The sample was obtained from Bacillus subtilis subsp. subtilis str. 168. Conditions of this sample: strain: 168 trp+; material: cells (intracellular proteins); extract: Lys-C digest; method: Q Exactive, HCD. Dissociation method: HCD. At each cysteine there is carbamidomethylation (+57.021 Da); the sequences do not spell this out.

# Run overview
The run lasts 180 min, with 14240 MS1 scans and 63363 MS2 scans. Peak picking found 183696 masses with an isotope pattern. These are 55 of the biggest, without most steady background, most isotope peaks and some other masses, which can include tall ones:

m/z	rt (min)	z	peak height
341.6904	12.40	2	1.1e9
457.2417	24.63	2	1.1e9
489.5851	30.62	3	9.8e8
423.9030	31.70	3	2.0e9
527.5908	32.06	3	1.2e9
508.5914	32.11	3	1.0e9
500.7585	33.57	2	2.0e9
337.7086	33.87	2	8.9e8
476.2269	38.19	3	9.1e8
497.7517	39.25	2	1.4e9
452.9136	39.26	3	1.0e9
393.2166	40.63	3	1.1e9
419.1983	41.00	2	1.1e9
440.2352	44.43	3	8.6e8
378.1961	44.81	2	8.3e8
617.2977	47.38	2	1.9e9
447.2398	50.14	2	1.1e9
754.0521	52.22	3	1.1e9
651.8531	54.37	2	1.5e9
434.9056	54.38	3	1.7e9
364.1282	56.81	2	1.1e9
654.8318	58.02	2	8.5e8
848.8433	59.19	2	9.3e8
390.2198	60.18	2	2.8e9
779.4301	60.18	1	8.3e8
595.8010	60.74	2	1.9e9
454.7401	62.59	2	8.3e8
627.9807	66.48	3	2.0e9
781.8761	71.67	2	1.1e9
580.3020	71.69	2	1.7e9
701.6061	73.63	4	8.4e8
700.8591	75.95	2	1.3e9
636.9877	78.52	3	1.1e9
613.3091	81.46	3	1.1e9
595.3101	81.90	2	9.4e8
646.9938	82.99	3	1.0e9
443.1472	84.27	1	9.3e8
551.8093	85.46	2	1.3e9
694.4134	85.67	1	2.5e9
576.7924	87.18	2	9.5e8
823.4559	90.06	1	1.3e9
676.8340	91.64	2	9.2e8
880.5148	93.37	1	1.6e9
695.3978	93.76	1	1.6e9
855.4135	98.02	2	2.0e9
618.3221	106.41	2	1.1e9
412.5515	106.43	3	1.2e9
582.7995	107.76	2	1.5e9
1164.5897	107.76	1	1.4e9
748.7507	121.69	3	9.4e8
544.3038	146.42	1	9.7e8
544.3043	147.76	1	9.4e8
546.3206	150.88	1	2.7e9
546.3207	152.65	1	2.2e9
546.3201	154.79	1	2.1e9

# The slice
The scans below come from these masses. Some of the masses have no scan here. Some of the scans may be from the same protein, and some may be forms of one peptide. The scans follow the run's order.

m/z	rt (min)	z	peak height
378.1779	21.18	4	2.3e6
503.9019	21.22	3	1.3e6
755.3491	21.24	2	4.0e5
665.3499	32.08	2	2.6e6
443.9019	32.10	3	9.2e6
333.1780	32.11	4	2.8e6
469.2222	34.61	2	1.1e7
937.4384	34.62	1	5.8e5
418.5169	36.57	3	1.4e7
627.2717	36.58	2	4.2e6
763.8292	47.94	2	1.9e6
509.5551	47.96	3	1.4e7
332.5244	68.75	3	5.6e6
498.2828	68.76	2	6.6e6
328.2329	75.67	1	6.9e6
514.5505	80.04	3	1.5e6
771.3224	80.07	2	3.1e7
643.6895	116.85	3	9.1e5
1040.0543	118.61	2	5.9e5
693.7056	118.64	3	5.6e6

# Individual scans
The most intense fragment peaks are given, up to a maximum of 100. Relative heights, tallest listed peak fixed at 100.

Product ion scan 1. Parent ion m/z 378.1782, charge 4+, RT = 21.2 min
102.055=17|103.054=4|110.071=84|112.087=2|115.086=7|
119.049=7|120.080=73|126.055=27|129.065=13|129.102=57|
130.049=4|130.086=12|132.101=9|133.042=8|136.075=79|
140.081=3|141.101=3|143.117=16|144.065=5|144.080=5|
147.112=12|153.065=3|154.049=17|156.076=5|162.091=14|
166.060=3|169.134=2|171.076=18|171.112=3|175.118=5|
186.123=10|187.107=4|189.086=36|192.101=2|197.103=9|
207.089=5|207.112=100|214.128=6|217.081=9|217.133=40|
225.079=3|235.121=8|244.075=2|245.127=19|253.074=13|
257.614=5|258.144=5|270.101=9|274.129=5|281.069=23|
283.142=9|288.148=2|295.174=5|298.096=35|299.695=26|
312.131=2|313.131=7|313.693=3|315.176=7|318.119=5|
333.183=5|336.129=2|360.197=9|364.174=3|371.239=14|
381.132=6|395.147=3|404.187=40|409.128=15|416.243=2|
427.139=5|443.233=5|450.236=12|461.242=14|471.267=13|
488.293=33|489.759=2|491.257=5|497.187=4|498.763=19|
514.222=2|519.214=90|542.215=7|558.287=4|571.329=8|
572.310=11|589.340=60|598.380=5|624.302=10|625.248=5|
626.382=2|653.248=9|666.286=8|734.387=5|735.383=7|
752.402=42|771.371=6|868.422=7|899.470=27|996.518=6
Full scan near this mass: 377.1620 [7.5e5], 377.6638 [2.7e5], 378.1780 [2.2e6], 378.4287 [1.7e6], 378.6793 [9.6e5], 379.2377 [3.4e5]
Ranking: {"SECHPFYTGRQK": 0.99}
Protein: Large ribosomal subunit protein bL31 (rpmE, Q03223)
Matched peaks: imm E at 102.055 | imm H at 110.071 | imm R-NH3 at 112.087 | imm F at 120.080 | y1-H2O at 129.102 | y1-NH3 at 130.086 | imm C(cam) at 133.042 | imm Y at 136.075 | y1 at 147.112 | a2 at 189.086 | b2 at 217.081 | y2-NH3 at 258.144 | y5 2+ at 295.174 | int. TGR at 315.176 | int. CHP at 395.147 | int. ECH-H2O at 409.128 | int. ECH at 427.139 | int. TGRQ at 443.233 | y7 2+ at 450.236 | y4-NH3 at 471.267 | y4 at 488.293 | y8-H2O 2+ at 489.759 | y8 2+ at 498.763 | int. CHPF at 542.215 | y9-H2O 2+ at 558.287 | y5-H2O at 571.329 | y5-NH3 at 572.310 | y5 at 589.340 | y6-H2O at 734.387 | y6 at 752.402 | y7 at 899.470 | y8 at 996.518

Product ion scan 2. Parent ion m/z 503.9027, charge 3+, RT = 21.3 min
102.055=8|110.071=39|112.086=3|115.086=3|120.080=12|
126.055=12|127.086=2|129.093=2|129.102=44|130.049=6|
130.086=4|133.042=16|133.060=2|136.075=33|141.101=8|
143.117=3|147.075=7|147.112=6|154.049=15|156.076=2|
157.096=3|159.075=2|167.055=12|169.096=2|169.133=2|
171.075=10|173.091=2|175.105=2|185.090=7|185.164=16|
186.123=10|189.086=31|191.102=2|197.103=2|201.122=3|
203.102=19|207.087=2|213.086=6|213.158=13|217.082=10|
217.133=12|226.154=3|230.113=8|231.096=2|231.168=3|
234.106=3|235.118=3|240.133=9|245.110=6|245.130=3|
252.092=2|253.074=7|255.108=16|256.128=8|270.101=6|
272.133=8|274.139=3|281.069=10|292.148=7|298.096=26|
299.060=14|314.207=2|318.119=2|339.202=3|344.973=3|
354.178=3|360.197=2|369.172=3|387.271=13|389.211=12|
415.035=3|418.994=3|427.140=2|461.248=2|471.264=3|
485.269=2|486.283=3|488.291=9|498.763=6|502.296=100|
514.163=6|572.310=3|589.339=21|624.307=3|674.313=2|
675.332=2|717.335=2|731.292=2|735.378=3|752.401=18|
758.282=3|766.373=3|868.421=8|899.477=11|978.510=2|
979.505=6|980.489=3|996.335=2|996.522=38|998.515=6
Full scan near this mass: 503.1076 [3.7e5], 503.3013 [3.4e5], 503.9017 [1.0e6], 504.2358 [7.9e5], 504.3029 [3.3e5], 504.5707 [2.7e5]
Same neutral mass as scan 1, in a different charge state and at about the same time. The peaks in common include that scan's b2, y1, y4, y5, y6, y7, y8 and y8 2+.
Ranking: {"SECHPFYTGRQK": 0.99}
Protein: Large ribosomal subunit protein bL31 (rpmE, Q03223)
Matched peaks: imm E at 102.055 | imm H at 110.071 | imm R-NH3 at 112.086 | imm F at 120.080 | y1-H2O at 129.102 | y1-NH3 at 130.086 | imm C(cam) at 133.042 | imm Y at 136.075 | y1 at 147.112 | a2 at 189.086 | b2 at 217.082 | int. ECH at 427.140 | y4-NH3 at 471.264 | y4 at 488.291 | y8 2+ at 498.763 | b4 at 514.163 | y5-NH3 at 572.310 | y5 at 589.339 | y6-NH3 at 735.378 | y6 at 752.401 | b6 at 758.282 | y7 at 899.477 | y8-H2O at 978.510 | y8-NH3 at 979.505 | y8 at 996.522

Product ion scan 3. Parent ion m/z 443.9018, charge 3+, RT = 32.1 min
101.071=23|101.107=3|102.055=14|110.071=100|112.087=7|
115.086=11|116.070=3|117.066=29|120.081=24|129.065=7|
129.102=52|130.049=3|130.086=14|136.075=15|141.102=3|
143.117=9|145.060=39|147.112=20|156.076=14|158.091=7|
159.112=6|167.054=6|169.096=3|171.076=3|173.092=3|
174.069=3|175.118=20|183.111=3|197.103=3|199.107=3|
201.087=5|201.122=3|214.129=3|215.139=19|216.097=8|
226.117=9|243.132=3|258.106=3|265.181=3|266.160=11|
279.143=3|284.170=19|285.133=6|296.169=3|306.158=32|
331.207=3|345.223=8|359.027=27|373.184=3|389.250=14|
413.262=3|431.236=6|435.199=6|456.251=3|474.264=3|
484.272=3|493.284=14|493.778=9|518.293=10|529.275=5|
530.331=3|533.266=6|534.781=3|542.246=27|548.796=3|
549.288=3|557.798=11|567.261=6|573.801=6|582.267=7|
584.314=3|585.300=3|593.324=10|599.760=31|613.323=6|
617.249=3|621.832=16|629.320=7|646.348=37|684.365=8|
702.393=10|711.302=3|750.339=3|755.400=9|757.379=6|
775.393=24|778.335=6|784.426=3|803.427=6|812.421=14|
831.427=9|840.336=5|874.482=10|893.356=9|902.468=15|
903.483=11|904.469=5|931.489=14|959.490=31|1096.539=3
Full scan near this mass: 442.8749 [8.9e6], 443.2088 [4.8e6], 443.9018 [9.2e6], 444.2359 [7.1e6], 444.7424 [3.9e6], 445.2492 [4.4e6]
Ranking: {"SGAEVREVAFHK": 0.99}
Protein: S-adenosylmethionine decarboxylase proenzyme (speH, O34426)
Matched peaks: imm K at 101.107 | imm E at 102.055 | imm H at 110.071 | imm R-NH3 at 112.087 | a2 at 117.066 | imm F at 120.081 | y1-H2O at 129.102 | y1-NH3 at 130.086 | b2 at 145.060 | y1 at 147.112 | b3 at 216.097 | y4-NH3 2+ at 243.132 | int. GAE at 258.106 | y2-H2O at 266.160 | y2 at 284.170 | y3 at 431.236 | y8-H2O 2+ at 484.272 | y8 2+ at 493.284 | y9-H2O 2+ at 548.796 | y9-NH3 2+ at 549.288 | y9 2+ at 557.798 | y5-NH3 at 584.314 | y10 2+ at 593.324 | y11-NH3 2+ at 613.323 | y11 2+ at 621.832

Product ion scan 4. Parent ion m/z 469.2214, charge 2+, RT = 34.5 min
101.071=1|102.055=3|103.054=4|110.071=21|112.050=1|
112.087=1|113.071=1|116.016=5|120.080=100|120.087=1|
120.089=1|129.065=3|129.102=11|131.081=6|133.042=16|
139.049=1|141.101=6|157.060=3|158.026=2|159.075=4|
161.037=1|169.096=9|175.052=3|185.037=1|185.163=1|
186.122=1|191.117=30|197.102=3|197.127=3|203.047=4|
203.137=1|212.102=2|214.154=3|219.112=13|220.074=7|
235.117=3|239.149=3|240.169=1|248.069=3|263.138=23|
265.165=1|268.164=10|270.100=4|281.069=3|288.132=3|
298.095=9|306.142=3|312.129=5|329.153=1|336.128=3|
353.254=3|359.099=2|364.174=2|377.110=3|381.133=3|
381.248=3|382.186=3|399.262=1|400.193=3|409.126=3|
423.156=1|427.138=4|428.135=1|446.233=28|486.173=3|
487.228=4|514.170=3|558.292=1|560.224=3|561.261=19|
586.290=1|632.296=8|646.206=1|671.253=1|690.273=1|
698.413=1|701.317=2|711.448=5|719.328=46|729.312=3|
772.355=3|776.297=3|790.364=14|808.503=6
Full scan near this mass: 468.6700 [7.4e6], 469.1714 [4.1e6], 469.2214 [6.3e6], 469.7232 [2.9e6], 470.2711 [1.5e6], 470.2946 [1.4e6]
Ranking: {"FASADGRVD": 0.99}
Protein: Large ribosomal subunit protein bL31 (rpmE, Q03223)
Matched peaks: imm R-NH3 at 112.087 | imm F at 120.080 | int. AS-CO at 131.081 | int. AS at 159.075 | a2 at 191.117 | b2 at 219.112 | b3-H2O at 288.132 | b3 at 306.142 | int. DGR at 329.153 | int. ADGR at 400.193 | y4 at 446.233 | y5 at 561.261 | y6 at 632.296 | y7-H2O at 701.317 | y7 at 719.328 | y8-H2O at 772.355 | y8 at 790.364

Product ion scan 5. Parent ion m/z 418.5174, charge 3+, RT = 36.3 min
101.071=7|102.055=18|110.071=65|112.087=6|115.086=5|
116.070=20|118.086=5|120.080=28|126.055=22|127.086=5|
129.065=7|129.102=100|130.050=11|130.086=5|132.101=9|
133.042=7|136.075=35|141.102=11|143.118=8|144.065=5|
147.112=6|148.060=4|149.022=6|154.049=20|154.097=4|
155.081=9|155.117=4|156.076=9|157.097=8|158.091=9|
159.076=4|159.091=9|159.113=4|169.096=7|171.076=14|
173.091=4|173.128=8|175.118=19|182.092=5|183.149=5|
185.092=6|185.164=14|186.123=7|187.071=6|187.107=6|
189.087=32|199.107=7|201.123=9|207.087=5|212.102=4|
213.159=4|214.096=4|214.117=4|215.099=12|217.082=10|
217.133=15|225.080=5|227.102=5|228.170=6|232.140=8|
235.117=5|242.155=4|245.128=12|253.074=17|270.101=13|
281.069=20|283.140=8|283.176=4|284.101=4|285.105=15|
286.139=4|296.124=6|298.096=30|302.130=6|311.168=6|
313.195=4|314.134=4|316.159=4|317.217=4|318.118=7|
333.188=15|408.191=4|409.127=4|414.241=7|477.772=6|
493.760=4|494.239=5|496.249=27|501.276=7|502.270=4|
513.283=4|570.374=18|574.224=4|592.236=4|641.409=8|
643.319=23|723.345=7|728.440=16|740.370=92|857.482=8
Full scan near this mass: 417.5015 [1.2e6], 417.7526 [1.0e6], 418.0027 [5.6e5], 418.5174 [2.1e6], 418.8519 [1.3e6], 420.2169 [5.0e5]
Compared with scan 1, this peptide measures about 256.15 Da lighter. The peaks in common include that scan's b2. Moved by the same mass: that scan's y4 to 232.140 (y2 here), y5 to 333.188 (y3 here), y6 to 496.249 (y4 here), y7 to 643.319 (y5 here), y8 to 740.370 (y6 here).
Ranking: {"SECHPFYTGR": 0.99}
Protein: Large ribosomal subunit protein bL31 (rpmE, Q03223)
Matched peaks: imm E at 102.055 | imm H at 110.071 | imm R-NH3 at 112.087 | imm F at 120.080 | imm C(cam) at 133.042 | imm Y at 136.075 | y1-NH3 at 158.091 | y1 at 175.118 | a2 at 189.087 | b2 at 217.082 | y2 at 232.140 | y3-NH3 at 316.159 | y3 at 333.188 | int. PFY at 408.191 | y4 at 496.249 | y5 at 643.319 | y6-NH3 at 723.345 | y6 at 740.370

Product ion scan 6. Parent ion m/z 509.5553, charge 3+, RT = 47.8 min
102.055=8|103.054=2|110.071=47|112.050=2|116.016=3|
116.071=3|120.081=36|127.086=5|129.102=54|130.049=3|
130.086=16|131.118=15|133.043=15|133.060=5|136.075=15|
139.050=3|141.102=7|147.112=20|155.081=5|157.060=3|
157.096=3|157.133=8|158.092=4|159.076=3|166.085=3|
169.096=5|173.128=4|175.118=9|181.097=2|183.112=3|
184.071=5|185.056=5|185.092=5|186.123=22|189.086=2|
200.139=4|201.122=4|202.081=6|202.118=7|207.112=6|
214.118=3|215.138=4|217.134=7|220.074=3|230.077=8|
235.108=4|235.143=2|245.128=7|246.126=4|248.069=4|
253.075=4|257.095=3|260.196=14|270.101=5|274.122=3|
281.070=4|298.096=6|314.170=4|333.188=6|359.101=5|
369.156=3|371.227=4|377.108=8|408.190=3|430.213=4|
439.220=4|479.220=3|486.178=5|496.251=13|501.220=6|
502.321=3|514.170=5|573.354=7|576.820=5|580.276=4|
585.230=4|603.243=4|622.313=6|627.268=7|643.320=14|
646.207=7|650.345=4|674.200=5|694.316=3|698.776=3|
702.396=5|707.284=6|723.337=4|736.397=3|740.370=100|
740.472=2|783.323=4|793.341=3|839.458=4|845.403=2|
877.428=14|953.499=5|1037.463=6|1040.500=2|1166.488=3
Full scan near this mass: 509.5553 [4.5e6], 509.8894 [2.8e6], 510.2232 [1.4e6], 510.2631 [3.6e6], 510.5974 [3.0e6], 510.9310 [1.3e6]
Relative to scan 5, the neutral mass is about 273.11 Da heavier. The peaks in common include scan 5's y1, y3, y4, y5 and y6.
Ranking: {"ICSECHPFYTGR": 0.99}
Protein: Large ribosomal subunit protein bL31 (rpmE, Q03223)
Matched peaks: imm E at 102.055 | imm H at 110.071 | imm F at 120.081 | imm C(cam) at 133.043 | imm Y at 136.075 | y1-NH3 at 158.092 | y1 at 175.118 | a2 at 246.126 | b2 at 274.122 | y3 at 333.188 | int. PFY at 408.190 | y7-H2O 2+ at 430.213 | y7 2+ at 439.220 | y4-NH3 at 479.220 | y4 at 496.251 | int. SECH at 514.170 | y10 2+ at 627.268 | y5 at 643.320 | y11-NH3 2+ at 698.776 | y11 2+ at 707.284 | y6-NH3 at 723.337 | y6 at 740.370 | y7 at 877.428 | y8 at 1037.463 | y9 at 1166.488

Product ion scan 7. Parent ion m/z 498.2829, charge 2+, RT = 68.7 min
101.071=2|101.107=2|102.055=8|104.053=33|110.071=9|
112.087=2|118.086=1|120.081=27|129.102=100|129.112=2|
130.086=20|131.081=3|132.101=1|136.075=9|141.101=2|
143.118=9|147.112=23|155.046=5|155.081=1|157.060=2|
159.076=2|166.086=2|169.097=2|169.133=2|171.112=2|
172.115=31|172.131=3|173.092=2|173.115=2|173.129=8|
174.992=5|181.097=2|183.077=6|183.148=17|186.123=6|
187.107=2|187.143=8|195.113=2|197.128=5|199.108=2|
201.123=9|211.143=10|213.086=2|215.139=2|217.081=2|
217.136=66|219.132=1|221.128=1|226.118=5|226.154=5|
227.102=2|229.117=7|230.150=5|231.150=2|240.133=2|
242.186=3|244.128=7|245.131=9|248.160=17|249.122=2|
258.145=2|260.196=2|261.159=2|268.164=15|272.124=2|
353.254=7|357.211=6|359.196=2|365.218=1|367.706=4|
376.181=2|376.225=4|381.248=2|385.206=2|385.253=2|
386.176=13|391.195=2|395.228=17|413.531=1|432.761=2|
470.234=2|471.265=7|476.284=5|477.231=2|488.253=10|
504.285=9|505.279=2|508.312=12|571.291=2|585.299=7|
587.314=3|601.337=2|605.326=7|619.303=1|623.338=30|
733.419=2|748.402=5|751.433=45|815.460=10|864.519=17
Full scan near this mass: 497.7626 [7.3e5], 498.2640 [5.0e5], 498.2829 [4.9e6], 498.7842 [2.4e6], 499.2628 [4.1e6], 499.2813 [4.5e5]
Ranking: {"MLKDIFTK": 0.99}
Protein: Acetyl-coenzyme A carboxylase carboxyl transferase subunit beta (accD, C0SP93)
Matched peaks: imm K at 101.107 | imm M at 104.053 | imm F at 120.081 | y1-H2O at 129.102 | y1-NH3 at 130.086 | y1 at 147.112 | int. DI-CO at 201.123 | a2 at 217.136 | int. FT-CO at 221.128 | int. DI at 229.117 | y2-H2O at 230.150 | int. LK at 242.186 | int. KD at 244.128 | b2 at 245.131 | y2 at 248.160 | int. FT at 249.122 | int. IF at 261.159 | int. LKD at 357.211 | y6-NH3 2+ at 367.706 | y6 2+ at 376.225 | y3 at 395.228 | y7 2+ at 432.761 | int. DIFT at 477.231 | b4 at 488.253 | y4 at 508.312 | b5 at 601.337 | y5-H2O at 605.326 | y5 at 623.338 | y6-H2O at 733.419 | b6 at 748.402 | y6 at 751.433 | y7 at 864.519

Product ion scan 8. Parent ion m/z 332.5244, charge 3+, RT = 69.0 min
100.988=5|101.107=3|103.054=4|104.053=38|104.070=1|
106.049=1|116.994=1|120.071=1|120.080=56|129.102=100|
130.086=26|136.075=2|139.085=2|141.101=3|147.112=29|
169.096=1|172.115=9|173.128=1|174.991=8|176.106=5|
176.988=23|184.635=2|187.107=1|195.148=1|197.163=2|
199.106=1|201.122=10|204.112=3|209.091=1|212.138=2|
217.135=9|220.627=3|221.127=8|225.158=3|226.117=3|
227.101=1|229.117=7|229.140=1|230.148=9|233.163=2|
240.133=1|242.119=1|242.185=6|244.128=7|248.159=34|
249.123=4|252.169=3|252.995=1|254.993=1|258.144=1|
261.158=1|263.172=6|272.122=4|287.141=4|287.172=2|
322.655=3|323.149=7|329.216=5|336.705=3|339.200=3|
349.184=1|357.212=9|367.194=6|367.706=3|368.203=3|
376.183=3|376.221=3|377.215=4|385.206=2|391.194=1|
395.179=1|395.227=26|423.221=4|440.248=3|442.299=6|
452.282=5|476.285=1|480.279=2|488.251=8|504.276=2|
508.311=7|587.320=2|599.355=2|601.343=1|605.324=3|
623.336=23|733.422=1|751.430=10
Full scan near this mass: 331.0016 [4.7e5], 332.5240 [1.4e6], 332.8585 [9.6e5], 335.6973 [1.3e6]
The same neutral mass as scan 7, in a different charge state and at about the same time. The peaks in common include that scan's b4, y1, y2, y3, y4, y5, y6 and y6 2+.
Ranking: {"MLKDIFTK": 0.99}
Protein: Acetyl-coenzyme A carboxylase carboxyl transferase subunit beta (accD, C0SP93)
Matched peaks: imm K at 101.107 | imm M at 104.053 | imm F at 120.080 | y1-H2O at 129.102 | y1-NH3 at 130.086 | y1 at 147.112 | int. DI-CO at 201.122 | a2 at 217.135 | int. FT-CO at 221.127 | int. DI at 229.117 | y2-H2O at 230.148 | int. IF-CO at 233.163 | int. LK at 242.185 | int. KD at 244.128 | y2 at 248.159 | int. FT at 249.123 | int. IF at 261.158 | int. LKD at 357.212 | y6-NH3 2+ at 367.706 | int. DIF at 376.183 | y6 2+ at 376.221 | y3-H2O at 377.215 | y3 at 395.227 | b4 at 488.251 | int. KDIF at 504.276 | y4 at 508.311 | y5-H2O at 605.324 | y5 at 623.336 | y6-H2O at 733.422 | y6 at 751.430

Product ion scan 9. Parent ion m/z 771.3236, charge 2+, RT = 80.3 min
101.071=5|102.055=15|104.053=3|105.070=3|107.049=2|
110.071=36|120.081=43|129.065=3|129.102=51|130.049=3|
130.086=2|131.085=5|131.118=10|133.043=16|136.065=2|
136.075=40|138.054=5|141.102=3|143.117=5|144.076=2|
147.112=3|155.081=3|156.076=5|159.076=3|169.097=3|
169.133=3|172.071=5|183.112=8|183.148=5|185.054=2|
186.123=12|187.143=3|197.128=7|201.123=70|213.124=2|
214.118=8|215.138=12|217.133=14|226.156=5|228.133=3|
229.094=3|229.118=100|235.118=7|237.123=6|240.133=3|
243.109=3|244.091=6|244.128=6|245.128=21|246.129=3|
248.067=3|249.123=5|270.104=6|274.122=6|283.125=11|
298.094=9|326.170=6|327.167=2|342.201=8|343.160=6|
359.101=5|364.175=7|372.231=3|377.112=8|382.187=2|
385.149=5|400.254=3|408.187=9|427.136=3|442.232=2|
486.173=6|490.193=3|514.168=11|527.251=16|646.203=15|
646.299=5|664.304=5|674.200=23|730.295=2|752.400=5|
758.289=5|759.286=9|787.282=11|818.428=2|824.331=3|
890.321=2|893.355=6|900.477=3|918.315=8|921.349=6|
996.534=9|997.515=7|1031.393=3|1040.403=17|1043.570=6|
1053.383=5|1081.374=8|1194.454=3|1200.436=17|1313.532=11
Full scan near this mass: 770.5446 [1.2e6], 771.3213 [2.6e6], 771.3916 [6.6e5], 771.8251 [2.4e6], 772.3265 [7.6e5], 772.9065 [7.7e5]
Ranking: {"VEICSECHPFYT": 0.99}
Protein: Large ribosomal subunit protein bL31 (rpmE, Q03223)
Matched peaks: y1-H2O at 102.055 | imm H at 110.071 | imm F at 120.081 | imm C(cam) at 133.043 | imm Y at 136.075 | a2 at 201.123 | int. PF-CO at 217.133 | b2 at 229.118 | int. HP at 235.118 | int. PF at 245.128 | int. CS at 248.067 | int. IC at 274.122 | y2 at 283.125 | int. CH at 298.094 | b3 at 342.201 | int. CSE-H2O at 359.101 | int. CSE at 377.112 | int. HPF at 382.187 | int. PFY at 408.187 | int. ECH at 427.136 | int. EICS at 490.193 | int. SECH at 514.168 | y4 at 527.251 | y5-H2O at 646.299 | y5 at 664.304 | y6 at 824.331 | y8 at 1040.403 | y9 at 1200.436 | y10 at 1313.532

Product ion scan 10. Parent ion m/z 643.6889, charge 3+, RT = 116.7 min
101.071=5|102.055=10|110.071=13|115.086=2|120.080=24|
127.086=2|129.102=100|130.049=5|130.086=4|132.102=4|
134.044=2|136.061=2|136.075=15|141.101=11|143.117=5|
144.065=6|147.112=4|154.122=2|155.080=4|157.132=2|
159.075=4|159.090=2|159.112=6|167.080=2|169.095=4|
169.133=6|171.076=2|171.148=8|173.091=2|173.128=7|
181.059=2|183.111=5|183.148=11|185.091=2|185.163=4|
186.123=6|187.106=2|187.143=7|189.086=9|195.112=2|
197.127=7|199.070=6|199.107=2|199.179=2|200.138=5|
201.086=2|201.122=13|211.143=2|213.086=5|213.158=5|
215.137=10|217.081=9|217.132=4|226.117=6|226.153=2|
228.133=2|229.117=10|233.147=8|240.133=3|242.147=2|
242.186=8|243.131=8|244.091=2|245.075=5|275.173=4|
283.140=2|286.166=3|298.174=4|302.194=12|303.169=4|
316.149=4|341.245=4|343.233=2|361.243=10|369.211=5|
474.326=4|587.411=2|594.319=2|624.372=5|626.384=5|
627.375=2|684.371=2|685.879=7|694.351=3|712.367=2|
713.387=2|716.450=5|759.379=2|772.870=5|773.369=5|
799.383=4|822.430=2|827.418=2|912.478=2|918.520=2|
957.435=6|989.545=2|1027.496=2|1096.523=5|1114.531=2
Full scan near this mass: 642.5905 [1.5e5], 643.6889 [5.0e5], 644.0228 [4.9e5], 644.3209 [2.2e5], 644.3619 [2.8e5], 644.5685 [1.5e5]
Ranking: {"DTGNKPVSLDSVELIKTL": 0.99}
Protein: General stress protein Ctc (ctc, P14194)
Matched peaks: imm E at 102.055 | y1 at 132.102 | a2 at 189.086 | b2-H2O at 199.070 | y2-H2O at 215.137 | b2 at 217.081 | y2 at 233.147 | y3-H2O at 343.233 | y3 at 361.243 | y4 at 474.326 | y5 at 587.411 | b7-H2O at 694.351 | b7 at 712.367 | y6 at 716.450 | b8 at 799.383 | b9 at 912.478 | b10 at 1027.496 | b11-H2O at 1096.523 | b11 at 1114.531

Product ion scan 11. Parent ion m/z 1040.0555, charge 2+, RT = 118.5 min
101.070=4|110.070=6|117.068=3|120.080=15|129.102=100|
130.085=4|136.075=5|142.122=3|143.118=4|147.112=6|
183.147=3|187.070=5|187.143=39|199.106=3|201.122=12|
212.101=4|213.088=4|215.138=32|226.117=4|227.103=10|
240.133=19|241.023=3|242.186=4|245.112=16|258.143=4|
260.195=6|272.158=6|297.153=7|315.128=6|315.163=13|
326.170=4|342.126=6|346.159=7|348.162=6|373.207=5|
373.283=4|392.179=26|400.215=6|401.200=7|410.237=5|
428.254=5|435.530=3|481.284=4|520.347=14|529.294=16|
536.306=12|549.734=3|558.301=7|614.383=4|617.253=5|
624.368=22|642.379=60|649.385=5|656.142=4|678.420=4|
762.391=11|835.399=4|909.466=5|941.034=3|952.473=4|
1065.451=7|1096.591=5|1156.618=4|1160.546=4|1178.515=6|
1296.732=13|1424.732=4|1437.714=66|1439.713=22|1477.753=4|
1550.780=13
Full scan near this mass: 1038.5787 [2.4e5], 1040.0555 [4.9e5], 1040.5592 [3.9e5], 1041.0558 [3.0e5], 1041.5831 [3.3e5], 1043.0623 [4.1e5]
Ranking: {"TIGEKLPEDFQTAEFLLK": 0.99}
Protein: Acetyl-coenzyme A carboxylase carboxyl transferase subunit beta (accD, C0SP93)
Matched peaks: imm Q at 101.070 | imm F at 120.080 | y1-H2O at 129.102 | y1-NH3 at 130.085 | y1 at 147.112 | int. GE at 187.070 | a2 at 187.143 | int. PE-CO at 199.106 | b2 at 215.138 | int. PE at 227.103 | int. EK-H2O at 240.133 | y2-H2O at 242.186 | int. EK at 258.143 | y2 at 260.195 | b3 at 272.158 | int. GEK-H2O at 297.153 | int. GEK at 315.163 | int. PED at 342.126 | a4 at 373.207 | y3 at 373.283 | b4 at 401.200 | y4 at 520.347 | b5 at 529.294 | a6 at 614.383 | int. PEDFQ at 617.253 | b6-H2O at 624.368 | b6 at 642.379 | y5 at 649.385 | y9 at 1096.591 | y12 at 1437.714

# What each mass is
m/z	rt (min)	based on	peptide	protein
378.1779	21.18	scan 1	SECHPFYTGRQK	rpmE
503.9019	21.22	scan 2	SECHPFYTGRQK	rpmE
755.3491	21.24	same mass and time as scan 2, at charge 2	SECHPFYTGRQK	rpmE
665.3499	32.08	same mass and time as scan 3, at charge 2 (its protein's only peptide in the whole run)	SGAEVREVAFHK	speH (rests on one peptide)
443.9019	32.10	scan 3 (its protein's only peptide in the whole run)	SGAEVREVAFHK	speH (rests on one peptide)
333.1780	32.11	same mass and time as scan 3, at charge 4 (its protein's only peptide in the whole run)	SGAEVREVAFHK	speH (rests on one peptide)
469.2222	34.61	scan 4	FASADGRVD	rpmE
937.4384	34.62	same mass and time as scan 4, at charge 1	FASADGRVD	rpmE
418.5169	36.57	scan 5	SECHPFYTGR	rpmE
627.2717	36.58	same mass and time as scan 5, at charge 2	SECHPFYTGR	rpmE
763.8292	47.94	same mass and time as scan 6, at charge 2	ICSECHPFYTGR	rpmE
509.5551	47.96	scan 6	ICSECHPFYTGR	rpmE
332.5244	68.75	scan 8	MLKDIFTK	accD
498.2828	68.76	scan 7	MLKDIFTK	accD
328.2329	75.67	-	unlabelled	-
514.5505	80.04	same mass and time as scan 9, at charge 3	VEICSECHPFYT	rpmE
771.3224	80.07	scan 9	VEICSECHPFYT	rpmE
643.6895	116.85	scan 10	DTGNKPVSLDSVELIKTL	ctc
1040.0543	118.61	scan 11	TIGEKLPEDFQTAEFLLK	accD
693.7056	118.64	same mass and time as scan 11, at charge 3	TIGEKLPEDFQTAEFLLK	accD

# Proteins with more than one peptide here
- Scans 1, 2, 4, 5, 6 and 9: 5 peptides of Large ribosomal subunit protein bL31 (rpmE, Q03223). These scans cover residues 33-57 of its 66 residues.
- Scans 7, 8 and 11: 2 peptides of Acetyl-coenzyme A carboxylase carboxyl transferase subunit beta (accD, C0SP93). These scans cover residues 1-8 and 238-255 of its 290 residues.